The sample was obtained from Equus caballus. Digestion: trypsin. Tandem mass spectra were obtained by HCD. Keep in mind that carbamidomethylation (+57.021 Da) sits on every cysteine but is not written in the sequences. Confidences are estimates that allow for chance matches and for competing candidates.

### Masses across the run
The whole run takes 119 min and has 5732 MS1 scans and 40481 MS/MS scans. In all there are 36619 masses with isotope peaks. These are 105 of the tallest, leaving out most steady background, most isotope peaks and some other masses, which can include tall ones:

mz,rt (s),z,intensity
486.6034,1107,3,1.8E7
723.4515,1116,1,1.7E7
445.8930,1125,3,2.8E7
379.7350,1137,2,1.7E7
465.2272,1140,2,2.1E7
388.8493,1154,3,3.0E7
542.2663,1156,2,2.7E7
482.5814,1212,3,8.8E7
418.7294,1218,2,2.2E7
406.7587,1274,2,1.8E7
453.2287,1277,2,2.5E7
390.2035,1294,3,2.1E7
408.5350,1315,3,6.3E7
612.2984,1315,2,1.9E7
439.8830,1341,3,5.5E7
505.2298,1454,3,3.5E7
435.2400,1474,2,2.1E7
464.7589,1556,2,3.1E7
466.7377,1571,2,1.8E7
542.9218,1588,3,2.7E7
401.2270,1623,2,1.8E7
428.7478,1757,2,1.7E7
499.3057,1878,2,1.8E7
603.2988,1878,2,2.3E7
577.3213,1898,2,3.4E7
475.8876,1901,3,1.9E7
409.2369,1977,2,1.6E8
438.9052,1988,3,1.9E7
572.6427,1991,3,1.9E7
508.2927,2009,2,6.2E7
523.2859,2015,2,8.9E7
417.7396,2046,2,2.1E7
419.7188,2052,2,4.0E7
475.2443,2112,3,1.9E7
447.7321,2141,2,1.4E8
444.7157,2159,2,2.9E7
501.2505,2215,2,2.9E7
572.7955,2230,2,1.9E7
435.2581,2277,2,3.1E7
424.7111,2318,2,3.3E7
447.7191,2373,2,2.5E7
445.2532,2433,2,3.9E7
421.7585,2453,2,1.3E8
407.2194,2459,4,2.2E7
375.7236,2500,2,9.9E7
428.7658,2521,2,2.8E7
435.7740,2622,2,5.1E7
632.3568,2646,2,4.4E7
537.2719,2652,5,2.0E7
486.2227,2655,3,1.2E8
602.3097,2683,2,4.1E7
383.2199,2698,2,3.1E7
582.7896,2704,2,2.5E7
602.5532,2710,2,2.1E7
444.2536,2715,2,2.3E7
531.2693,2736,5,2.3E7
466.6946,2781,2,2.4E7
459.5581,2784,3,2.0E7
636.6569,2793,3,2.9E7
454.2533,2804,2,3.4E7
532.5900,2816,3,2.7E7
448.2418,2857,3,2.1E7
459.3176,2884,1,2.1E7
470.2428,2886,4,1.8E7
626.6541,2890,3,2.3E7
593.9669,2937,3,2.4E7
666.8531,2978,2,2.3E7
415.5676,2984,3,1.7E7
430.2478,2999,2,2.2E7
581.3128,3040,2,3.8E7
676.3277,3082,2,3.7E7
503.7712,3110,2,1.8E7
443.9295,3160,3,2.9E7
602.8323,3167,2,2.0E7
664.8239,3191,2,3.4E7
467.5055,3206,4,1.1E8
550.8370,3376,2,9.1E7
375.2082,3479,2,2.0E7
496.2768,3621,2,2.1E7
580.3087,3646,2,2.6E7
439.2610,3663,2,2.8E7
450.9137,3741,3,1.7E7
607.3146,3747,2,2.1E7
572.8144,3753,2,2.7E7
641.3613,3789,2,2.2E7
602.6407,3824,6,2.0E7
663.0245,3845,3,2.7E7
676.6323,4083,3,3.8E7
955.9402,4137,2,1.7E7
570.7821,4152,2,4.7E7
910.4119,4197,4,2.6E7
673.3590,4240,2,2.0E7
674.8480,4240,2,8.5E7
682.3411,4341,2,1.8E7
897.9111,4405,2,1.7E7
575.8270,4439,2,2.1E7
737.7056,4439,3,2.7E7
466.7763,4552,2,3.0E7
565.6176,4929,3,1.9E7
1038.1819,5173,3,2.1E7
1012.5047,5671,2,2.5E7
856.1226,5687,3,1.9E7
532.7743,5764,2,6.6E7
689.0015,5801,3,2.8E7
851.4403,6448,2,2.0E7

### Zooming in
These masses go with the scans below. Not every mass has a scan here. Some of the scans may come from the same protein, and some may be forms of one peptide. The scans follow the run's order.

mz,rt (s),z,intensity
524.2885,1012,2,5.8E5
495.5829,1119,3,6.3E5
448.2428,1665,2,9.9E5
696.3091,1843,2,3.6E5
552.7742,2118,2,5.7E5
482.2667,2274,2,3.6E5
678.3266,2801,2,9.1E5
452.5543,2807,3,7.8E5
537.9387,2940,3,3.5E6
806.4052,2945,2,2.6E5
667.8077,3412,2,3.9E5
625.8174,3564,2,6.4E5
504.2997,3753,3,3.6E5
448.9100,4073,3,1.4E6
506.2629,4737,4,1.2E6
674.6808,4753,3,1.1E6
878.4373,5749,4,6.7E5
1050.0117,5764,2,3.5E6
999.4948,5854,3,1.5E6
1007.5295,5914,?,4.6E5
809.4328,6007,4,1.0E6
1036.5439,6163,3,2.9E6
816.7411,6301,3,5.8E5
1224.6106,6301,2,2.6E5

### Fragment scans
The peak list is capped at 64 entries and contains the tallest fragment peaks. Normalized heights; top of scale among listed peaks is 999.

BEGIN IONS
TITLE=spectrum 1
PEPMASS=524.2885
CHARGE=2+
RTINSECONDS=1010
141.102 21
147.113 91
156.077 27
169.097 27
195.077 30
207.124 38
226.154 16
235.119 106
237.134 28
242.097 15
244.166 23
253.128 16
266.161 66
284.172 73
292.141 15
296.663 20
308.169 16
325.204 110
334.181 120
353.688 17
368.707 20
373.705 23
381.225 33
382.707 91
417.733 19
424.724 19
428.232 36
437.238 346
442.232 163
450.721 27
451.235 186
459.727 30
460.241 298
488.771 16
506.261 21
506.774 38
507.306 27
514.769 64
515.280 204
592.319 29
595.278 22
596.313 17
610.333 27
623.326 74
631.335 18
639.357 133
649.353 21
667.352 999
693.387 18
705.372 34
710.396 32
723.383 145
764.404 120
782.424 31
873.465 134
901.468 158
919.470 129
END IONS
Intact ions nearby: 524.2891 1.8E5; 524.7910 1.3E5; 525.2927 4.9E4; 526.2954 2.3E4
Proposed sequence: APRPSTGPHK (prob. 99%)
From: 40S ribosomal protein S4 (RPS4X, F7DFM3)
Identified fragments: y1 (147.113), y2 (284.172), y3 (381.225), y7 (723.383), y9 2+ (488.771), b2 (169.097), b3 (325.204), b6 (610.333), b7 (667.352), b7 2+ (334.181), b8 (764.404), b8 2+ (382.707), b9 (901.468), b9 2+ (451.235), y2-H2O (266.161), y7-H2O (705.372), b3-NH3 (308.169), b6-H2O (592.319), b6-H2O 2+ (296.663), b8-H2O 2+ (373.705), b9-H2O 2+ (442.232), a2 (141.102), a7 (639.357), a9 (873.465), prec-H2O 2+ (515.280), int PH-CO (207.124), int PH (235.119), int GPH (292.141), int PRPSTG (596.313)

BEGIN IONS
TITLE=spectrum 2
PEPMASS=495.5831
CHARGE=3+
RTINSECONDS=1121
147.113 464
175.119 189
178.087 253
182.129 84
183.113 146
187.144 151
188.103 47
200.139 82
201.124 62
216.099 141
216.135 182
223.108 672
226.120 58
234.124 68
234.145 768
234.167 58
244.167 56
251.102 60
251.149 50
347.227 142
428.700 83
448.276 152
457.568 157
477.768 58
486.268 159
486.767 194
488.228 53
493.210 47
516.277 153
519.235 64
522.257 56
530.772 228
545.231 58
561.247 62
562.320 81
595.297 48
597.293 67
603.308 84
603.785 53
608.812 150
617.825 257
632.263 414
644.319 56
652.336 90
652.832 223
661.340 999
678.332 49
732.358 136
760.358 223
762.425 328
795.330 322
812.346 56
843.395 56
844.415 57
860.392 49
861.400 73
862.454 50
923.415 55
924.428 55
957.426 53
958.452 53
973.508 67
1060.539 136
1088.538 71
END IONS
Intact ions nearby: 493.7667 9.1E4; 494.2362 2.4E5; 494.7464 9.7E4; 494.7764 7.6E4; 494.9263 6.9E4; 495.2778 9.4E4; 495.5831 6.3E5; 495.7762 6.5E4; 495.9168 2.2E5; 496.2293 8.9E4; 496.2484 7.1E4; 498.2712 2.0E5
Proposed sequence: YSSREGDKNTLSK (prob. 99%)
From: Protein S100-A6 (S100A6, O77691)
Identified fragments: y1 (147.113), y2 (234.145), y3 (347.227), y4 (448.276), y5 (562.320), y8 (862.454), y11 2+ (617.825), y12 2+ (661.340), b2 (251.102), b7 (795.330), b8 (923.415), b9 2+ (519.235), y2-H2O (216.135), y9-H2O (973.508), y11-H2O 2+ (608.812), y12-H2O 2+ (652.336), y12-NH3 2+ (652.832), b10-NH3 2+ (561.247), a2 (223.108), int LS-H2O (183.113), int NT-CO (188.103), int LS (201.124), int NT (216.099)

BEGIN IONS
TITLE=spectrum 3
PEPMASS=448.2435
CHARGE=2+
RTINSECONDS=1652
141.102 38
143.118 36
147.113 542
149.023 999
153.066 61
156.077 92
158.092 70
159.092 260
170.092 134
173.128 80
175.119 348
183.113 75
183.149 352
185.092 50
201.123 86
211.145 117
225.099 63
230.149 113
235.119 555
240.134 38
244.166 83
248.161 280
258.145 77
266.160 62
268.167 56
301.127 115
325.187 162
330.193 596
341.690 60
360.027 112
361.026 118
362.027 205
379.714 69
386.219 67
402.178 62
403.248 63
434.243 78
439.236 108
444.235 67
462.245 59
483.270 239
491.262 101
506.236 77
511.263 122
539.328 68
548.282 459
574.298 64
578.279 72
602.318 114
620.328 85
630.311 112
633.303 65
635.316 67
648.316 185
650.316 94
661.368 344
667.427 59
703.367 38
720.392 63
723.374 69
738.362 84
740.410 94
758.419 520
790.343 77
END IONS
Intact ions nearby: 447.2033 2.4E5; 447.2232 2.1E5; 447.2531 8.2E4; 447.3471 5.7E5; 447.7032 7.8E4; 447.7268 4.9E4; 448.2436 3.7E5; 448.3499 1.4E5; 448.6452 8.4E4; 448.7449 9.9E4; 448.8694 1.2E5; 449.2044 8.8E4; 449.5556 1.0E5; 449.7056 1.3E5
Proposed sequence: FSARWTK (prob. 50%)
From: Proline rich coiled-coil 2B (PRRC2B, A0A9L0RPZ6), if the peptide is right
Identified fragments: y1 (147.113), y2 (248.161), y3 (434.243), y5 (661.368), b4 (462.245), b5 (648.316), y2-H2O (230.149), b4-H2O (444.235), b5-H2O (630.311), a5 (620.328), prec-H2O 2+ (439.236), Imm-W (159.092)

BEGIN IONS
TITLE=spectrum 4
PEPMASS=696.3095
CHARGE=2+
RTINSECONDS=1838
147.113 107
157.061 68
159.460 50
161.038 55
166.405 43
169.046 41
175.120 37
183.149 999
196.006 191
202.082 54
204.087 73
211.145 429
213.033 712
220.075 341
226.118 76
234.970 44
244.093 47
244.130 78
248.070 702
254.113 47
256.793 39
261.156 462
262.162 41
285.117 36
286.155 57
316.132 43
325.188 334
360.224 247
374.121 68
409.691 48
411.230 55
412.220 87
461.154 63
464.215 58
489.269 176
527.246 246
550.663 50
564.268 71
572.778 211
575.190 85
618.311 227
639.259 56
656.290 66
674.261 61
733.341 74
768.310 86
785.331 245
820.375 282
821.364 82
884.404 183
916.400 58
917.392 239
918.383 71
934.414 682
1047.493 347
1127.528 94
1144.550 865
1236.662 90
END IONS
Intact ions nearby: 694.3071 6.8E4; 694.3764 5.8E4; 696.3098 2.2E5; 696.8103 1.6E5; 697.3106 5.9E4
Proposed sequence: SCPLNSDEEVNK (prob. 99%)
From: Chromosome 7 C11orf54 homolog (C11orf54, A0A9L0RJN7)
Identified fragments: y1 (147.113), y2 (261.156), y3 (360.224), y4 (489.269), y5 (618.311), y6 (733.341), y7 (820.375), y8 (934.414), y9 (1047.493), y10 (1144.550), y10 2+ (572.778), b2 (248.070), y2-NH3 (244.130), y8-H2O (916.400), y8-NH3 (917.392), y10-NH3 (1127.528), y10-NH3 2+ (564.268), a2 (220.075), int PL-CO (183.149), int NS (202.082), int PL (211.145), int PLN (325.188), int DEE (374.121), int PLNS (412.220), int SDEE (461.154), int PLNSD (527.246), int PLNSDE (656.290)

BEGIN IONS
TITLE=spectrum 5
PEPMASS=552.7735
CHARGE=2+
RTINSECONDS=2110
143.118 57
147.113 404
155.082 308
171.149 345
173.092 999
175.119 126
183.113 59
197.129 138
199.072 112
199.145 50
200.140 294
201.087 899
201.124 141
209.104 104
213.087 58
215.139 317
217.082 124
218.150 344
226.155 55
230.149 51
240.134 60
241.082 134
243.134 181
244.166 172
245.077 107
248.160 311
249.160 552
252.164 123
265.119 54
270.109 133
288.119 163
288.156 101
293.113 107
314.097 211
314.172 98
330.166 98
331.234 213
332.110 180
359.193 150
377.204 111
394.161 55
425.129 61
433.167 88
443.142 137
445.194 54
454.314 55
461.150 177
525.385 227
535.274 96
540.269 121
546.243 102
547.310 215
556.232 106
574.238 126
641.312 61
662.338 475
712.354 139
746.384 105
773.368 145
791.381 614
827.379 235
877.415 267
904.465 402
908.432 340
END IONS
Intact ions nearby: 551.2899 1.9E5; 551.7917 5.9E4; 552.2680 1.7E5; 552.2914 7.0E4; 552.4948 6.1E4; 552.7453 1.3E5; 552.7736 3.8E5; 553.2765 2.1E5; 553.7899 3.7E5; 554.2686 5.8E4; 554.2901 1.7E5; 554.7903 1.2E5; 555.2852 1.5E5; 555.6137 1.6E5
Proposed sequence: AELEDSEIAK (prob. 99%)
From: Protein S100-A6 (S100A6, O77691)
Identified fragments: y1 (147.113), y2 (218.150), y3 (331.234), y5 (547.310), y6 (662.338), y7 (791.381), y8 (904.465), b2 (201.087), b3 (314.172), y2-H2O (200.140), y2-NH3 (201.124), y7-H2O (773.368), a2 (173.092), int EDS-H2O (314.097), int SEI (330.166), int EDS (332.110), int LEDS (445.194), int EDSE (461.150)

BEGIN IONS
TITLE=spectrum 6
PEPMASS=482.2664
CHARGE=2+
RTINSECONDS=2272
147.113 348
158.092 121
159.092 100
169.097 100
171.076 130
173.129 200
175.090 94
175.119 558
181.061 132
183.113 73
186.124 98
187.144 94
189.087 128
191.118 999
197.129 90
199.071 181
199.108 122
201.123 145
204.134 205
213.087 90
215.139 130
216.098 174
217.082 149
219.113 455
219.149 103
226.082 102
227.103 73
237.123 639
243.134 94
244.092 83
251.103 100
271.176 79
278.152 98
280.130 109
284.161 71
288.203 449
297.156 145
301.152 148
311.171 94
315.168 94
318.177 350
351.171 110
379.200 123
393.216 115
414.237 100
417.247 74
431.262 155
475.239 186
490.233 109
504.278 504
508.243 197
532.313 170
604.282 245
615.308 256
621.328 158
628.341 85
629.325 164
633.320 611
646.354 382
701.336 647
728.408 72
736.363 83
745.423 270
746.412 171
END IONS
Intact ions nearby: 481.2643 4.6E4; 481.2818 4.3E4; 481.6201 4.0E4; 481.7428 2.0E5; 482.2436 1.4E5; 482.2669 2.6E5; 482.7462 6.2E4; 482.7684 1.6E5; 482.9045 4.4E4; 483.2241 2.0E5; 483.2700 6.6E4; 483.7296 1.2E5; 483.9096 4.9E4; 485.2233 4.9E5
Proposed sequence: AFVNTLNGK (prob. 99%)
From: 26S proteasome non-ATPase regulatory subunit 4 (PSMD4, A0A9L0SGU5)
Identified fragments: y1 (147.113), y2 (204.134), y4 (431.262), y5 (532.313), y7 (745.423), b2 (219.113), b3 (318.177), b6 (646.354), y2-H2O (186.124), y3-NH3 (301.152), y4-NH3 (414.237), y6-NH3 2+ (315.168), b6-H2O (628.341), b6-NH3 (629.325), a2 (191.118)

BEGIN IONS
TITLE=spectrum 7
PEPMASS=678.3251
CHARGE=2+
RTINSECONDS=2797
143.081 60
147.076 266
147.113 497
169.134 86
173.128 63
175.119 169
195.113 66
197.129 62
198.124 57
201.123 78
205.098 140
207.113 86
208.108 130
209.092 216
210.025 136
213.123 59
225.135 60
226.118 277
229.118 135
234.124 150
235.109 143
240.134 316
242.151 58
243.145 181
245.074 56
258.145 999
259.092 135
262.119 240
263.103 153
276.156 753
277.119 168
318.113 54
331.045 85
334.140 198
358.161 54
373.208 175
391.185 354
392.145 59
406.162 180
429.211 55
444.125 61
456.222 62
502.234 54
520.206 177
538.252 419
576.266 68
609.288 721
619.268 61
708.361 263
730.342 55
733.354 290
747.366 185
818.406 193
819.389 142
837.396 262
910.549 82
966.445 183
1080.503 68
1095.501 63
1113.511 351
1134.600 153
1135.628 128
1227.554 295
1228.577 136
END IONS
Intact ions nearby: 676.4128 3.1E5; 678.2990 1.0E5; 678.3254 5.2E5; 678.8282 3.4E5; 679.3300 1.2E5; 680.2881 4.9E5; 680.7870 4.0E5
Proposed sequence: KNFEEVAFDEK (prob. 99%)
From: Protein disulfide-isomerase (P4HB, F7B821)
Identified fragments: y1 (147.113), y2 (276.156), y3 (391.185), y4 (538.252), y5 (609.288), y6 (708.361), y7 (837.396), y8 (966.445), y9 (1113.511), y10 (1227.554), b2 (243.145), b6 (747.366), b7 (818.406), b9 (1080.503), y2-H2O (258.145), y7-H2O (819.389), y9-H2O (1095.501), b2-H2O (225.135), b2-NH3 (226.118), b4-NH3 (502.234), b6-NH3 (730.342), int EV-CO (201.123), int EV (229.118), int NF-CO (234.124), int FD-CO (235.109), int EE (259.092), int NF (262.119), int FD (263.103), int FE (277.119), int AFD (334.140), int EEV (358.161), int FDE (392.145), int FEE (406.162), int NFEE (520.206)

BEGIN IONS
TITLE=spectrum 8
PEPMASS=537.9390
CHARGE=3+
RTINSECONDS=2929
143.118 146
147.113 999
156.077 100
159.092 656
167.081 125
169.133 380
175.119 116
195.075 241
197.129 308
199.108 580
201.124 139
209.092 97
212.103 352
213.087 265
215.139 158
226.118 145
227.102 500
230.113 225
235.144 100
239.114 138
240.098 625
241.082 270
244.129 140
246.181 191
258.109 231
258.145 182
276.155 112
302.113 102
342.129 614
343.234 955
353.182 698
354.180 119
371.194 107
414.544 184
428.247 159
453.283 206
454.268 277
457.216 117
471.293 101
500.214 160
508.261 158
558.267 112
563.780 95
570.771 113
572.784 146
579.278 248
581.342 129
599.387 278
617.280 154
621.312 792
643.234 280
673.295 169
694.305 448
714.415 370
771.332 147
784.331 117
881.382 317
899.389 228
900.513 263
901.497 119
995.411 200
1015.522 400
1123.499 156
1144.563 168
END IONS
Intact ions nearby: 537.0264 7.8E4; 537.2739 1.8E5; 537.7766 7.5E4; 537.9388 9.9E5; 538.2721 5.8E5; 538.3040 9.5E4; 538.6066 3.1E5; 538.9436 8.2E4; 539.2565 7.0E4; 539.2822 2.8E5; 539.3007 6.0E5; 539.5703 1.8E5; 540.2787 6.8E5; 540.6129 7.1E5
Proposed sequence: QELPEDWDKQPVK (prob. 99%)
From: Protein disulfide-isomerase (P4HB, F7B821)
Identified fragments: y1 (147.113), y2 (246.181), y3 (343.234), y4 (471.293), y5 (599.387), y6 (714.415), y8 (1015.522), y8 2+ (508.261), y9 (1144.563), y9 2+ (572.784), y10 2+ (621.312), y10 3+ (414.544), b2 (258.109), b3 (371.194), y4-H2O (453.283), y4-NH3 (454.268), y9-H2O 2+ (563.780), b2-H2O (240.098), b2-NH3 (241.082), b3-H2O (353.182), b5-H2O (579.278), b6-H2O (694.305), b8-H2O (995.411), b9-H2O (1123.499), a2 (230.113), int PV-CO (169.133), int PV (197.129), int PE-CO (199.108), int PE-H2O (209.092), int QP (226.118), int PE (227.102), int DK (244.129), int DW (302.113), int PED (342.129), int WDKQ (558.267), int PEDWD (643.234), int PEDWDK (771.332), Imm-W (159.092)

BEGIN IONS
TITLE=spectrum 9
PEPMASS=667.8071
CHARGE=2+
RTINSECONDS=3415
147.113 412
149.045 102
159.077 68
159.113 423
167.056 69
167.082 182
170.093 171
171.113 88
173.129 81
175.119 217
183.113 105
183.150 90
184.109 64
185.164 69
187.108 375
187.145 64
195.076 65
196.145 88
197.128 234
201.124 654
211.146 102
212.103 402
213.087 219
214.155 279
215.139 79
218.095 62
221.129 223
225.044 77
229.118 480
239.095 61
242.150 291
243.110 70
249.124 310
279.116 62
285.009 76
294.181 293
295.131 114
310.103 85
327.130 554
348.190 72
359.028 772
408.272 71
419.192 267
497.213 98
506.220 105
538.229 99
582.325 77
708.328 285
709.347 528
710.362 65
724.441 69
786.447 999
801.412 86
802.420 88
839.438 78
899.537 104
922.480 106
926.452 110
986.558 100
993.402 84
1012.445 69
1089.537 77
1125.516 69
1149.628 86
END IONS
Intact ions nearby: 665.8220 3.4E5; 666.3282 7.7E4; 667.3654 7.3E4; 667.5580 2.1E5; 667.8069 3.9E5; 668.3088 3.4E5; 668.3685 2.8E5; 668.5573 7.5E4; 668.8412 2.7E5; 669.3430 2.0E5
Proposed sequence: none found

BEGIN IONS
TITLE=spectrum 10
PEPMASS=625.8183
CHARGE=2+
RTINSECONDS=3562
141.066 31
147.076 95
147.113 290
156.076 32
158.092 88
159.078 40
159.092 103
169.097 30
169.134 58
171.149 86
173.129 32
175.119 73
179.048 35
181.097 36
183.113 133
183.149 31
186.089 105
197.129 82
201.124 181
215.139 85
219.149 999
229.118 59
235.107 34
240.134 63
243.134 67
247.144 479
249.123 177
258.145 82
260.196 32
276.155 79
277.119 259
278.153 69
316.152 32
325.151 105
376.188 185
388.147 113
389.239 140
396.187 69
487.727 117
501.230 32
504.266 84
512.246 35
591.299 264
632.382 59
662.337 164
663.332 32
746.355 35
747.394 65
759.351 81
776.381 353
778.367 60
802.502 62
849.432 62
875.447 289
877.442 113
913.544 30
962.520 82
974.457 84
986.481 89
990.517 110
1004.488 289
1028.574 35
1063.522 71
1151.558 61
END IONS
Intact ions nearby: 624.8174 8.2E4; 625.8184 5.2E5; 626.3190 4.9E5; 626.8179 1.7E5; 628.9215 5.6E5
Proposed sequence: VFEVNASDLEK (prob. 99%)
From: Leucine--tRNA ligase, cytoplasmic (LARS1, A0A9L0TVJ4)
Identified fragments: y1 (147.113), y2 (276.155), y3 (389.239), y4 (504.266), y5 (591.299), y6 (662.337), y7 (776.381), y8 (875.447), y9 (1004.488), y10 (1151.558), b2 (247.144), b3 (376.188), y2-H2O (258.145), y7-NH3 (759.351), y9-H2O (986.481), a2 (219.149), int AS-H2O (141.066), int NA-CO (158.092), int AS (159.078), int NA (186.089), int EV-CO (201.124), int LE-CO (215.139), int EV (229.118), int LE (243.134), int FE-CO (249.123), int FE (277.119), int SDL (316.152), int NASD (388.147)

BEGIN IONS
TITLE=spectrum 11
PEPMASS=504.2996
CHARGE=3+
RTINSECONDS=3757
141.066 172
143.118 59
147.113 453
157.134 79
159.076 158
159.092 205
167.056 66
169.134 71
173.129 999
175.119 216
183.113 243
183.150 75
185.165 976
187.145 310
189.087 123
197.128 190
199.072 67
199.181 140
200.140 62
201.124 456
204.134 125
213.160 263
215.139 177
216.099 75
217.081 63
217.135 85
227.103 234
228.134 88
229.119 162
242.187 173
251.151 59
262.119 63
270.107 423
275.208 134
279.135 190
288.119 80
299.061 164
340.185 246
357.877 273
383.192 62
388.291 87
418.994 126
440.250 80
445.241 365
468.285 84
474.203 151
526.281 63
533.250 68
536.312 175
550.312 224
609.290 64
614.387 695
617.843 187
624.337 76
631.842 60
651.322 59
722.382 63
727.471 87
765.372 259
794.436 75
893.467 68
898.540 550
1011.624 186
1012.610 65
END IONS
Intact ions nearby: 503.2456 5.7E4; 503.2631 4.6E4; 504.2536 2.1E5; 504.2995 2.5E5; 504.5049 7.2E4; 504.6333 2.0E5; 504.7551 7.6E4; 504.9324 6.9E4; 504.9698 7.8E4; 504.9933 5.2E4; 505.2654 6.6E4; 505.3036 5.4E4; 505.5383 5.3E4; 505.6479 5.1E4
Proposed sequence: VIASELGNLPELKK (prob. 99%)
From: Leucine--tRNA ligase, cytoplasmic (LARS1, A0A9L0TVJ4)
Identified fragments: y1 (147.113), y2 (275.208), y3 (388.291), y5 (614.387), y6 (727.471), y8 (898.540), y9 (1011.624), b2 (213.160), a2 (185.165), int ASE-H2O (270.107), int ASE (288.119), int LPE (340.185), int PELK (468.285)

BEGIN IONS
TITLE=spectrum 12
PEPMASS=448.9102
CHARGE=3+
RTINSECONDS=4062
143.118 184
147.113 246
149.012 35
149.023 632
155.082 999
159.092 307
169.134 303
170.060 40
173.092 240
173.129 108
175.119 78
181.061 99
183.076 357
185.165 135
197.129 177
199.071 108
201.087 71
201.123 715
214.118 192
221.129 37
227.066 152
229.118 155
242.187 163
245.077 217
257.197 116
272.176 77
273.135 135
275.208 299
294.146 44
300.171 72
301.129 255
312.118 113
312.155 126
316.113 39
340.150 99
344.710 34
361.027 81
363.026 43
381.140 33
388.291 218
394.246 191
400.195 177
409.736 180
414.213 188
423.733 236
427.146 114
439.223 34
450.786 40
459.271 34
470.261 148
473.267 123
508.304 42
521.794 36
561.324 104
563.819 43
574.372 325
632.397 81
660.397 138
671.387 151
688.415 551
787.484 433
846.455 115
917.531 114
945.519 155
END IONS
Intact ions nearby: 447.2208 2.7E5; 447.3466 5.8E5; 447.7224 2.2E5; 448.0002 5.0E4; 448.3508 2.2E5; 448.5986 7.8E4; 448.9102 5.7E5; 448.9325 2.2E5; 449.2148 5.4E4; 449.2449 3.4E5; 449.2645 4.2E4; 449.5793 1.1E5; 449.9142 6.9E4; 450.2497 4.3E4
Proposed sequence: EAEDIVNWLKK (prob. 99%)
From: Protein disulfide-isomerase (P4HB, F7B821)
Identified fragments: y1 (147.113), y2 (275.208), y3 (388.291), y4 (574.372), y5 (688.415), y5 2+ (344.710), y6 (787.484), y6 2+ (394.246), y7 2+ (450.786), y8 2+ (508.304), b2 (201.087), y2-H2O (257.197), y5-NH3 (671.387), y9-H2O 2+ (563.819), b2-H2O (183.076), b3-H2O (312.118), b4-H2O (427.146), a2 (173.092), int AED (316.113), int VNW (400.195), int NWL (414.213), Imm-W (159.092)

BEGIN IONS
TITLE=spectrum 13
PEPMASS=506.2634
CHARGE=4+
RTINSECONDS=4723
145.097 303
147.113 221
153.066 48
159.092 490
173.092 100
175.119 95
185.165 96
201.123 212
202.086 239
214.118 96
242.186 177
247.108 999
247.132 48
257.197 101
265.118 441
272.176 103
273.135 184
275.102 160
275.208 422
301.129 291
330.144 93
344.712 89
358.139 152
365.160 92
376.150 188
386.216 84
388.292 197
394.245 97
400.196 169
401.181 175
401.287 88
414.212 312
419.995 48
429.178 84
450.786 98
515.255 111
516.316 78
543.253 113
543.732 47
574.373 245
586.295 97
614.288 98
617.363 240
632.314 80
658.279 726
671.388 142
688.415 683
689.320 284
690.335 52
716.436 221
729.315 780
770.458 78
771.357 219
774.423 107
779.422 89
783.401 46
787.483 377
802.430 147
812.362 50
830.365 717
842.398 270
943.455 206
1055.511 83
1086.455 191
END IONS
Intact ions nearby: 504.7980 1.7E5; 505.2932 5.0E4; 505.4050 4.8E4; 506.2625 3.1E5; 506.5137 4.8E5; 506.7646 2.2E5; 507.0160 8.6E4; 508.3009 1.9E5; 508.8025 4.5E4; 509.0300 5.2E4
Against scan 12, the neutral mass is about 677.32 Da heavier. Recurring here: that scan's y2, y3, y4, y5, y5 2+, y6, y6 2+ and y7 2+.
Proposed sequence: EYTAGREAEDIVNWLKK (prob. 99%)
From: Protein disulfide-isomerase (P4HB, F7B821)
Identified fragments: y1 (147.113), y2 (275.208), y3 (388.292), y4 (574.373), y5 (688.415), y5 2+ (344.712), y6 (787.483), y6 2+ (394.245), y7 2+ (450.786), y13 2+ (779.422), y2-H2O (257.197), y5-NH3 (671.388), y6-NH3 (770.458), b2-H2O (275.102), b3-H2O (376.150), a2 (265.118), int TAGR (386.216), int VNW (400.196), int NWL (414.212), Imm-W (159.092)

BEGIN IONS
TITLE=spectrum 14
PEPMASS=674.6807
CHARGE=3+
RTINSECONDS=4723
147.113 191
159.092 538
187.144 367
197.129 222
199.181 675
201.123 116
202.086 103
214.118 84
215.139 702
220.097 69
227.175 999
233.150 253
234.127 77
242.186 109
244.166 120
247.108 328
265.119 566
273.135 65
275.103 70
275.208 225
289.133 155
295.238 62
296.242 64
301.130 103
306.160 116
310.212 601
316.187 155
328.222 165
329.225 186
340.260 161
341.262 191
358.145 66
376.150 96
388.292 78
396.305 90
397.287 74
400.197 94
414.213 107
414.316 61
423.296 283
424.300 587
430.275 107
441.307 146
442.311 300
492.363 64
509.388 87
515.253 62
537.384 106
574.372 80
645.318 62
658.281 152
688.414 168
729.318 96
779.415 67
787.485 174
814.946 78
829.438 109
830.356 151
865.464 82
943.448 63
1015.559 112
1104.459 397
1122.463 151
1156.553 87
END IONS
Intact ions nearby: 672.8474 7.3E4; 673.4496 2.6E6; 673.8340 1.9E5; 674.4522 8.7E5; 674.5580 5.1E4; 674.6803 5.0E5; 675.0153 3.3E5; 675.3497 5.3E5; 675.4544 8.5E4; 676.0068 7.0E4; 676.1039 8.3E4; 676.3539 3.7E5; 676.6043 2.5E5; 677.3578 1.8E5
Same neutral mass as scan 13, in a different charge state and at about the same time. Shared peaks include that scan's y1, y2, y3, y4, y5, y6 and y13 2+.
Proposed sequence: EYTAGREAEDIVNWLKK (prob. 99%)
From: Protein disulfide-isomerase (P4HB, F7B821)
Identified fragments: y1 (147.113), y2 (275.208), y3 (388.292), y4 (574.372), y5 (688.414), y6 (787.485), y13 2+ (779.415), y14 2+ (814.946), y15 2+ (865.464), b10 (1122.463), b2-H2O (275.103), b3-H2O (376.150), b10-H2O (1104.459), a2 (265.119), int VNW (400.197), int NWL (414.213), Imm-W (159.092)

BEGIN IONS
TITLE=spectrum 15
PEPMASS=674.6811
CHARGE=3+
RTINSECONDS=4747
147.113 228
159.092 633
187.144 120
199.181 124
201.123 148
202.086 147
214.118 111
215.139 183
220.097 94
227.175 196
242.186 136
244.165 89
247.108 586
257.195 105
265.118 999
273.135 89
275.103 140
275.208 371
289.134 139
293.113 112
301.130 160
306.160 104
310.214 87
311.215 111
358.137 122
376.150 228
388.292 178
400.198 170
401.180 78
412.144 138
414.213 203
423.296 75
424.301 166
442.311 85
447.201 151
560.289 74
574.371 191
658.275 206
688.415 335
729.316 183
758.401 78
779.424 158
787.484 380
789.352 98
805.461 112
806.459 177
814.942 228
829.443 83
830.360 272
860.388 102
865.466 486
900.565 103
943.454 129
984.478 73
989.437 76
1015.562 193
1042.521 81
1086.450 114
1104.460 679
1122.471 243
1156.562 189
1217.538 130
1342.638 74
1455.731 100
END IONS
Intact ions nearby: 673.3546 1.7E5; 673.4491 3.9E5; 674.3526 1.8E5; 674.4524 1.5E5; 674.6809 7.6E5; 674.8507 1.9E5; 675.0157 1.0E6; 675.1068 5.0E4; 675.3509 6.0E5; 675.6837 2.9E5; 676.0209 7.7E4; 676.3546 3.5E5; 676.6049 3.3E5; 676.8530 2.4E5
The same precursor as scan 14 and at about the same time. Shared peaks include that scan's y2, y3, y4, y5, y6, y13 2+, y14 2+ and y15 2+.
Proposed sequence: EYTAGREAEDIVNWLKK (prob. 99%)
From: Protein disulfide-isomerase (P4HB, F7B821)
Identified fragments: y1 (147.113), y2 (275.208), y3 (388.292), y4 (574.371), y5 (688.415), y6 (787.484), y7 (900.565), y13 2+ (779.424), y14 2+ (814.942), y15 2+ (865.466), b2 (293.113), b10 (1122.471), y2-H2O (257.195), b2-H2O (275.103), b3-H2O (376.150), b7-H2O (789.352), b8-H2O (860.388), b9-H2O (989.437), b10-H2O (1104.460), b11-H2O (1217.538), a2 (265.118), int VN (214.118), int LK (242.186), int NW-CO (273.135), int NW (301.130), int VNW (400.198), int NWL (414.213), Imm-W (159.092)

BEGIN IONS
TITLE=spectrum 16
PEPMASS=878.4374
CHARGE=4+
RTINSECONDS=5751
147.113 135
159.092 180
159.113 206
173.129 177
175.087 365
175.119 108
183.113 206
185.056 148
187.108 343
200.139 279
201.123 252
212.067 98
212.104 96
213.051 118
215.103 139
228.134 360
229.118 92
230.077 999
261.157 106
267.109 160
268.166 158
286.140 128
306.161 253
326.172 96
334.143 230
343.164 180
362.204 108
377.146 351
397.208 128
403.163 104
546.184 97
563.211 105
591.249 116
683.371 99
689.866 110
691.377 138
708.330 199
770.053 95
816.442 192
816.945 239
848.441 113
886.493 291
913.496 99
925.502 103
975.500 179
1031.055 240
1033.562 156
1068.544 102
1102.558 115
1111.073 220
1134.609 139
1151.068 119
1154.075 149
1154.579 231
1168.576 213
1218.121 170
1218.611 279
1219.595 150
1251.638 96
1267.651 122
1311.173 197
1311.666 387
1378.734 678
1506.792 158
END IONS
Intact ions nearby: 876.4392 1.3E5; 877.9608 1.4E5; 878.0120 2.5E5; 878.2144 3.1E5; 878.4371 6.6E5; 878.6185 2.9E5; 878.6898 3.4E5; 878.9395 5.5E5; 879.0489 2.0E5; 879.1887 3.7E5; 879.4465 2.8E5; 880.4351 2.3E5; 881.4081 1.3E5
Proposed sequence: DNFADVQVSVVDCPDLTKQPFTFPVRGICGK selected as M+1 (prob. 99%)
From: Chromosome 7 C11orf54 homolog (C11orf54, A0A9L0RJN7)
Identified fragments: y1 (147.113), y8 (886.493), y9 (1033.562), y10 (1134.609), y12 (1378.734), y12 2+ (689.866), y13 (1506.792), y18 2+ (1031.055), y19 2+ (1111.073), y20 2+ (1168.576), y21 2+ (1218.121), y22 2+ (1267.651), y23 2+ (1311.173), b2 (230.077), b3 (377.146), b5 (563.211), y2-NH3 (187.108), y19-NH3 2+ (1102.558), b2-H2O (212.067), b2-NH3 (213.051), b5-NH3 (546.184), int VQ-CO (200.139), int DL-CO (201.123), int DV (215.103), int VQ (228.134), int DL (229.118), int ADV (286.140), int PDL (326.172), int FAD (334.143), int DVQ (343.164), int PDLTKQ (683.371), y23 2+ 13C (1311.666)

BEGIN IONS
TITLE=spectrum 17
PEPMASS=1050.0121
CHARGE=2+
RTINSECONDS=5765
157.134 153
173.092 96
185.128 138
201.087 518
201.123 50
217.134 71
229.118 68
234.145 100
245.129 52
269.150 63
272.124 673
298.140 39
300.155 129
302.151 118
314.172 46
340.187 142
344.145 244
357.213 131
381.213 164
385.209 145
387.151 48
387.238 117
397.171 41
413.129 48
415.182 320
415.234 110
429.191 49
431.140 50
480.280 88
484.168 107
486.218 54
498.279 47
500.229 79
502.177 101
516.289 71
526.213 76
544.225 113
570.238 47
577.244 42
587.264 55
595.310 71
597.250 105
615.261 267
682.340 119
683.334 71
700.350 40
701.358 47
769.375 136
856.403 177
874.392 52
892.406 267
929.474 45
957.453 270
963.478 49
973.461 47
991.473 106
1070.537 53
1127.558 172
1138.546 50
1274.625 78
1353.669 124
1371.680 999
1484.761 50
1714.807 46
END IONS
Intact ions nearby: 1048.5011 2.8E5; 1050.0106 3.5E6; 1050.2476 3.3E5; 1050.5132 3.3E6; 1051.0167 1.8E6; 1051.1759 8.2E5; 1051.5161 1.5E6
Proposed sequence: AEAIDDIPFGITSSSDVFSK (prob. 99%)
From: Protein disulfide-isomerase (P4HB, F7B821)
Identified fragments: y2 (234.145), y3 (381.213), y4 (480.280), y5 (595.310), y6 (682.340), y7 (769.375), y8 (856.403), y9 (957.453), y10 (1070.537), y11 (1127.558), y12 (1274.625), y13 (1371.680), y14 (1484.761), y16 (1714.807), b2 (201.087), b3 (272.124), b4 (385.209), b6 (615.261), y13-H2O (1353.669), b6-H2O (597.250), a2 (173.092), a4 (357.213), a6 (587.264), int AI-CO (157.134), int AI (185.128), int ID-CO (201.123), int PF-CO (217.134), int ID (229.118), int PF (245.129), int AID (300.155), int PFG (302.151), int EAI (314.172), int IDD (344.145), int AIDD (415.182), int IPFG (415.234)

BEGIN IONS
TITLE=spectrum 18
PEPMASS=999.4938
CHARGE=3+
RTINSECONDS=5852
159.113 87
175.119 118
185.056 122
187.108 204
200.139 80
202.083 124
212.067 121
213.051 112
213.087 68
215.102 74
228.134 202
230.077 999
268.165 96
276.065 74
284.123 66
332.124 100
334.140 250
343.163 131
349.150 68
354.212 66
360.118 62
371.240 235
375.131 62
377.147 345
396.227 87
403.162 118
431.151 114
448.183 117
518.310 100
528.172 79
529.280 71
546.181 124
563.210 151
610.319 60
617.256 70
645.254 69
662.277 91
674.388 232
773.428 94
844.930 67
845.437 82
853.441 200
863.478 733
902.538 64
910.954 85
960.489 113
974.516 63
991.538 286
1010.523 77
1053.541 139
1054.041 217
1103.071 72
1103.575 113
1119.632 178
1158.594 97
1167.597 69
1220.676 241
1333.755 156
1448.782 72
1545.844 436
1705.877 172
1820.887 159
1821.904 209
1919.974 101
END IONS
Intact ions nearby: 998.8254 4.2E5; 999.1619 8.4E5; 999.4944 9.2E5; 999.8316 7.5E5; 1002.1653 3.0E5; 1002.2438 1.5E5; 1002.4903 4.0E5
Proposed sequence: DNFADVQVSVVDCPDLTKQPFTFPVR selected as M+2 (prob. 85%); or DNFADVQ(deam)VSVVDCPDLTKQPFTFPVR selected as M+1 (prob. 10%)
From: Chromosome 7 C11orf54 homolog (C11orf54, A0A9L0RJN7)
Identified fragments (top candidate): y1 (175.119), y3 (371.240), y4 (518.310), y7 (863.478), y8 (991.538), y9 (1119.632), y10 (1220.676), y11 (1333.755), y12 (1448.782), y13 (1545.844), y13 2+ (773.428), y14 (1705.877), y14 2+ (853.441), y15 (1820.887), y15 2+ (910.954), y16 (1919.974), y16 2+ (960.489), y18 2+ (1053.541), y19 2+ (1103.071), b2 (230.077), b3 (377.147), b4 (448.183), b5 (563.210), b6 (662.277), y3-NH3 (354.212), y8-NH3 (974.516), y14-NH3 2+ (844.930), y20-NH3 2+ (1158.594), b2-H2O (212.067), b2-NH3 (213.051), b3-NH3 (360.118), b4-NH3 (431.151), b5-NH3 (546.181), b6-NH3 (645.254), a2 (202.083), a3 (349.150), int VS-CO (159.113), int VS (187.108), int VQ-CO (200.139), int PD (213.087), int DV (215.102), int VQ (228.134), int DC (276.065), int FAD (334.140), int DVQ (343.163), int VDC (375.131), y14-NH3 2+ 13C (845.437), y18 2+ 13C (1054.041), y19 2+ 13C (1103.575), y15 13C (1821.904)

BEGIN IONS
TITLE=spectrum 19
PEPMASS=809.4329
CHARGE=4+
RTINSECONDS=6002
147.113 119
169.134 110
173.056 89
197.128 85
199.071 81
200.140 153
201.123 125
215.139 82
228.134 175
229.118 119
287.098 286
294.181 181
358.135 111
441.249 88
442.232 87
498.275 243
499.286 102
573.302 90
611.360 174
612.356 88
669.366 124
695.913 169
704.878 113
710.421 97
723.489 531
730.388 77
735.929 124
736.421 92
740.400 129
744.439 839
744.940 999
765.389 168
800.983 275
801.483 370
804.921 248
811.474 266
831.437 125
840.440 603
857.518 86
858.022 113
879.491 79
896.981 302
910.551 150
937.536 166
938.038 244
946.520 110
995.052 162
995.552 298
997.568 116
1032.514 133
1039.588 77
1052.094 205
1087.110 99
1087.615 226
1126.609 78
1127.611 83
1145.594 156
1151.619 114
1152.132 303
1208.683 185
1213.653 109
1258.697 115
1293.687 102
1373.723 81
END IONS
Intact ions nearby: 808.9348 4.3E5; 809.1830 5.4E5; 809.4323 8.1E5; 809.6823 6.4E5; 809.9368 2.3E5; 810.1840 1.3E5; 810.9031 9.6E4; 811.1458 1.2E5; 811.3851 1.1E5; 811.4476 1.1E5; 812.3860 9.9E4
Proposed sequence: KRTGPAATTLPDGAAAEALVESSEVTVIGFFK selected as M+1 (prob. 99%)
From: Protein disulfide-isomerase (P4HB, F7B821)
Identified fragments: y1 (147.113), y2 (294.181), y3 (441.249), y4 (498.275), y6 (710.421), y7 (811.474), y8 (910.551), y9 (1039.588), y10 (1126.609), y11 (1213.653), b6 (611.360), b7 3+ (228.134), b10 (997.568), b10 2+ (499.286), b14 2+ (669.366), b15 2+ (704.878), b16 2+ (740.400), b17 2+ (804.921), b18 2+ (840.440), b19 2+ (896.981), b20 2+ (946.520), b18-H2O 2+ (831.437), int PAATT (442.232), y10 13C (1127.611)

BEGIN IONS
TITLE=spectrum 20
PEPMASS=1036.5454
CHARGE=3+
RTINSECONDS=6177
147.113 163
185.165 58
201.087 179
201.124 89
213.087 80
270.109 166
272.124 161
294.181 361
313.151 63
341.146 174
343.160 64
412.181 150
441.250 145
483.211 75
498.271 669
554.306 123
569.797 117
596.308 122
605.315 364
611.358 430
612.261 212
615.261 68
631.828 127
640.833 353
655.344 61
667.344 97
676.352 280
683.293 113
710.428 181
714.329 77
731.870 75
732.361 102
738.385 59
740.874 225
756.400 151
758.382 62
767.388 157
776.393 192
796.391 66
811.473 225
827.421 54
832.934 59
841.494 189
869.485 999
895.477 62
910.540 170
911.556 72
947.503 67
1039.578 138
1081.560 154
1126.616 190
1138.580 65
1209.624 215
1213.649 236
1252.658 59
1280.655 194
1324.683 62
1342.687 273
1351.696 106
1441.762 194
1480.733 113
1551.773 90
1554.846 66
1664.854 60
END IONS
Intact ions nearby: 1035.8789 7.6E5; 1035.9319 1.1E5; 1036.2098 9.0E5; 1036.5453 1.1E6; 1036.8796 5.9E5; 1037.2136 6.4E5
Proposed sequence: RTGPAATTLPDGAAAEALVESSEVTVIGFFK selected as M+2 (prob. 99%)
From: Protein disulfide-isomerase (P4HB, F7B821)
Identified fragments: y1 (147.113), y2 (294.181), y3 (441.250), y4 (498.271), y5 (611.358), y6 (710.428), y7 (811.473), y8 (910.540), y9 (1039.578), y10 (1126.616), y11 (1213.649), y12 (1342.687), y13 (1441.762), y14 (1554.846), b6 (554.306), b8 (756.400), b9 (869.485), b11 (1081.560), b12 (1138.580), b12 2+ (569.797), b13 (1209.624), b13 2+ (605.315), b14 (1280.655), b14 2+ (640.833), b15 (1351.696), b15 2+ (676.352), b16 (1480.733), b16 2+ (740.874), b17 (1551.773), b17 2+ (776.393), b18 (1664.854), b18 2+ (832.934), y12-H2O (1324.683), b8-H2O (738.385), b13-H2O 2+ (596.308), b14-H2O 2+ (631.828), b15-H2O 2+ (667.344), b16-H2O 2+ (731.870), b16-NH3 2+ (732.361), b17-H2O 2+ (767.388), a9 (841.494), a14 (1252.658), int AE (201.087), int VT (201.124), int PD (213.087), int PDG (270.109), int AAE (272.124), int PDGA (341.146), int AAAE (343.160), int PDGAA (412.181)

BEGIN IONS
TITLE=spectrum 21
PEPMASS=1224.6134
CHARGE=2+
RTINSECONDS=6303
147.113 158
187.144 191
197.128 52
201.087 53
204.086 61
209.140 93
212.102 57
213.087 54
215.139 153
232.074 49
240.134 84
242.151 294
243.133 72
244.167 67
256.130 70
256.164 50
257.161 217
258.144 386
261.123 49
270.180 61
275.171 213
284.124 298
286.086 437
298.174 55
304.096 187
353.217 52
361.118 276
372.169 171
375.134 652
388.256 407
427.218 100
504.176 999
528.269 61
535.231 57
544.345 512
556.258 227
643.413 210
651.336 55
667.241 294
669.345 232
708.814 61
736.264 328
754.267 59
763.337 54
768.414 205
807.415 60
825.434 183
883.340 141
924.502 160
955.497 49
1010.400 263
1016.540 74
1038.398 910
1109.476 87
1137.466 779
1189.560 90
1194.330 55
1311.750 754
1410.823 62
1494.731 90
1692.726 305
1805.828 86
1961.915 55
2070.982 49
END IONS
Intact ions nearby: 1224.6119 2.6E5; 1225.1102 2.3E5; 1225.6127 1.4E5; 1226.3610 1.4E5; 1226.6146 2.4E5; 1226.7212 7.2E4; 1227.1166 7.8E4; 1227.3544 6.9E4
Proposed sequence: (ac)-TCAEYSFHVPSLEELVGVLQK (prob. 99%)
From: Chromosome 7 C11orf54 homolog (C11orf54, A0A9L0RJN7)
Identified fragments: y1 (147.113), y2 (275.171), y3 (388.256), y5 (544.345), y6 (643.413), y12 (1311.750), y13 (1410.823), b2 (304.096), b3 (375.134), b4 (504.176), b5 (667.241), b6 (754.267), b8 (1038.398), b9 (1137.466), b14 (1692.726), y2-H2O (257.161), y2-NH3 (258.144), b2-H2O (286.086), b6-H2O (736.264), b12-H2O 2+ (708.814), a8 (1010.400), a9 (1109.476), int VP (197.128), int AE (201.087), int LE-CO (215.139), int CA (232.074), int LQ (242.151), int LE (243.133), int VGV (256.164), int LVG (270.180), int PSL (298.174), int CAE (361.118), int SFH (372.169), int PSLE (427.218), int YSFH (535.231), int PSLEE (556.258), int PSLEEL (669.345)

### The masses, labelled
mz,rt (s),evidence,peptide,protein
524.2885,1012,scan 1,APRPSTGPHK,RPS4X
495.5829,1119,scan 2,YSSREGDKNTLSK,S100A6
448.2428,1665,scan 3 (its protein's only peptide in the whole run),FSARWTK (only a guess),"PRRC2B, if the peptide is right (rests on one peptide)"
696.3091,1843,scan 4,SCPLNSDEEVNK,C11orf54
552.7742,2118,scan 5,AELEDSEIAK,S100A6
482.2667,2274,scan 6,AFVNTLNGK,PSMD4
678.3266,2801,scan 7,KNFEEVAFDEK,P4HB
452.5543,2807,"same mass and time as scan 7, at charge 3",KNFEEVAFDEK,P4HB
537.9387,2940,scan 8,QELPEDWDKQPVK,P4HB
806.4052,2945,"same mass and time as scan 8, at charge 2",QELPEDWDKQPVK,P4HB
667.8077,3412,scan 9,unknown,-
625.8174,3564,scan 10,VFEVNASDLEK,LARS1
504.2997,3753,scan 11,VIASELGNLPELKK,LARS1
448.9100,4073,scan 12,EAEDIVNWLKK,P4HB
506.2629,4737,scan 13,EYTAGREAEDIVNWLKK,P4HB
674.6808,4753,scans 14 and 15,EYTAGREAEDIVNWLKK,P4HB
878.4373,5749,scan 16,DNFADVQVSVVDCPDLTKQPFTFPVRGICGK selected as M+1,C11orf54
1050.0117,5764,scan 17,AEAIDDIPFGITSSSDVFSK,P4HB
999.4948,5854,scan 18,DNFADVQVSVVDCPDLTKQPFTFPVR selected as M+2,C11orf54
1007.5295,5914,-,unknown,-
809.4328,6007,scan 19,KRTGPAATTLPDGAAAEALVESSEVTVIGFFK selected as M+1,P4HB
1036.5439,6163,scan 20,RTGPAATTLPDGAAAEALVESSEVTVIGFFK selected as M+2,P4HB
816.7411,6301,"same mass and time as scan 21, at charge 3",(ac)-TCAEYSFHVPSLEELVGVLQK,C11orf54
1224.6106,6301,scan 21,(ac)-TCAEYSFHVPSLEELVGVLQK,C11orf54

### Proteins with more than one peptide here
- Scans 2 and 5: 2 peptides of Protein S100-A6 (S100A6, O77691). These scans cover residues 19-31 and 46-55 of its 92 residues.
- Scans 4, 16, 18 and 21: 4 peptides of Chromosome 7 C11orf54 homolog (C11orf54, A0A9L0RJN7). These scans cover residues 2-22, 26-56 and 225-236 of its 332 residues.
- Scans 7, 8, 12, 13, 14, 15, 17, 19 and 20: 7 peptides of Protein disulfide-isomerase (P4HB, F7B821). These scans cover residues 117-164, 178-197, 360-372 and 377-387 of its 510 residues.
- Scans 10 and 11: 2 peptides of Leucine--tRNA ligase, cytoplasmic (LARS1, A0A9L0TVJ4). These scans cover residues 45-55 and 987-1000 of its 1192 residues.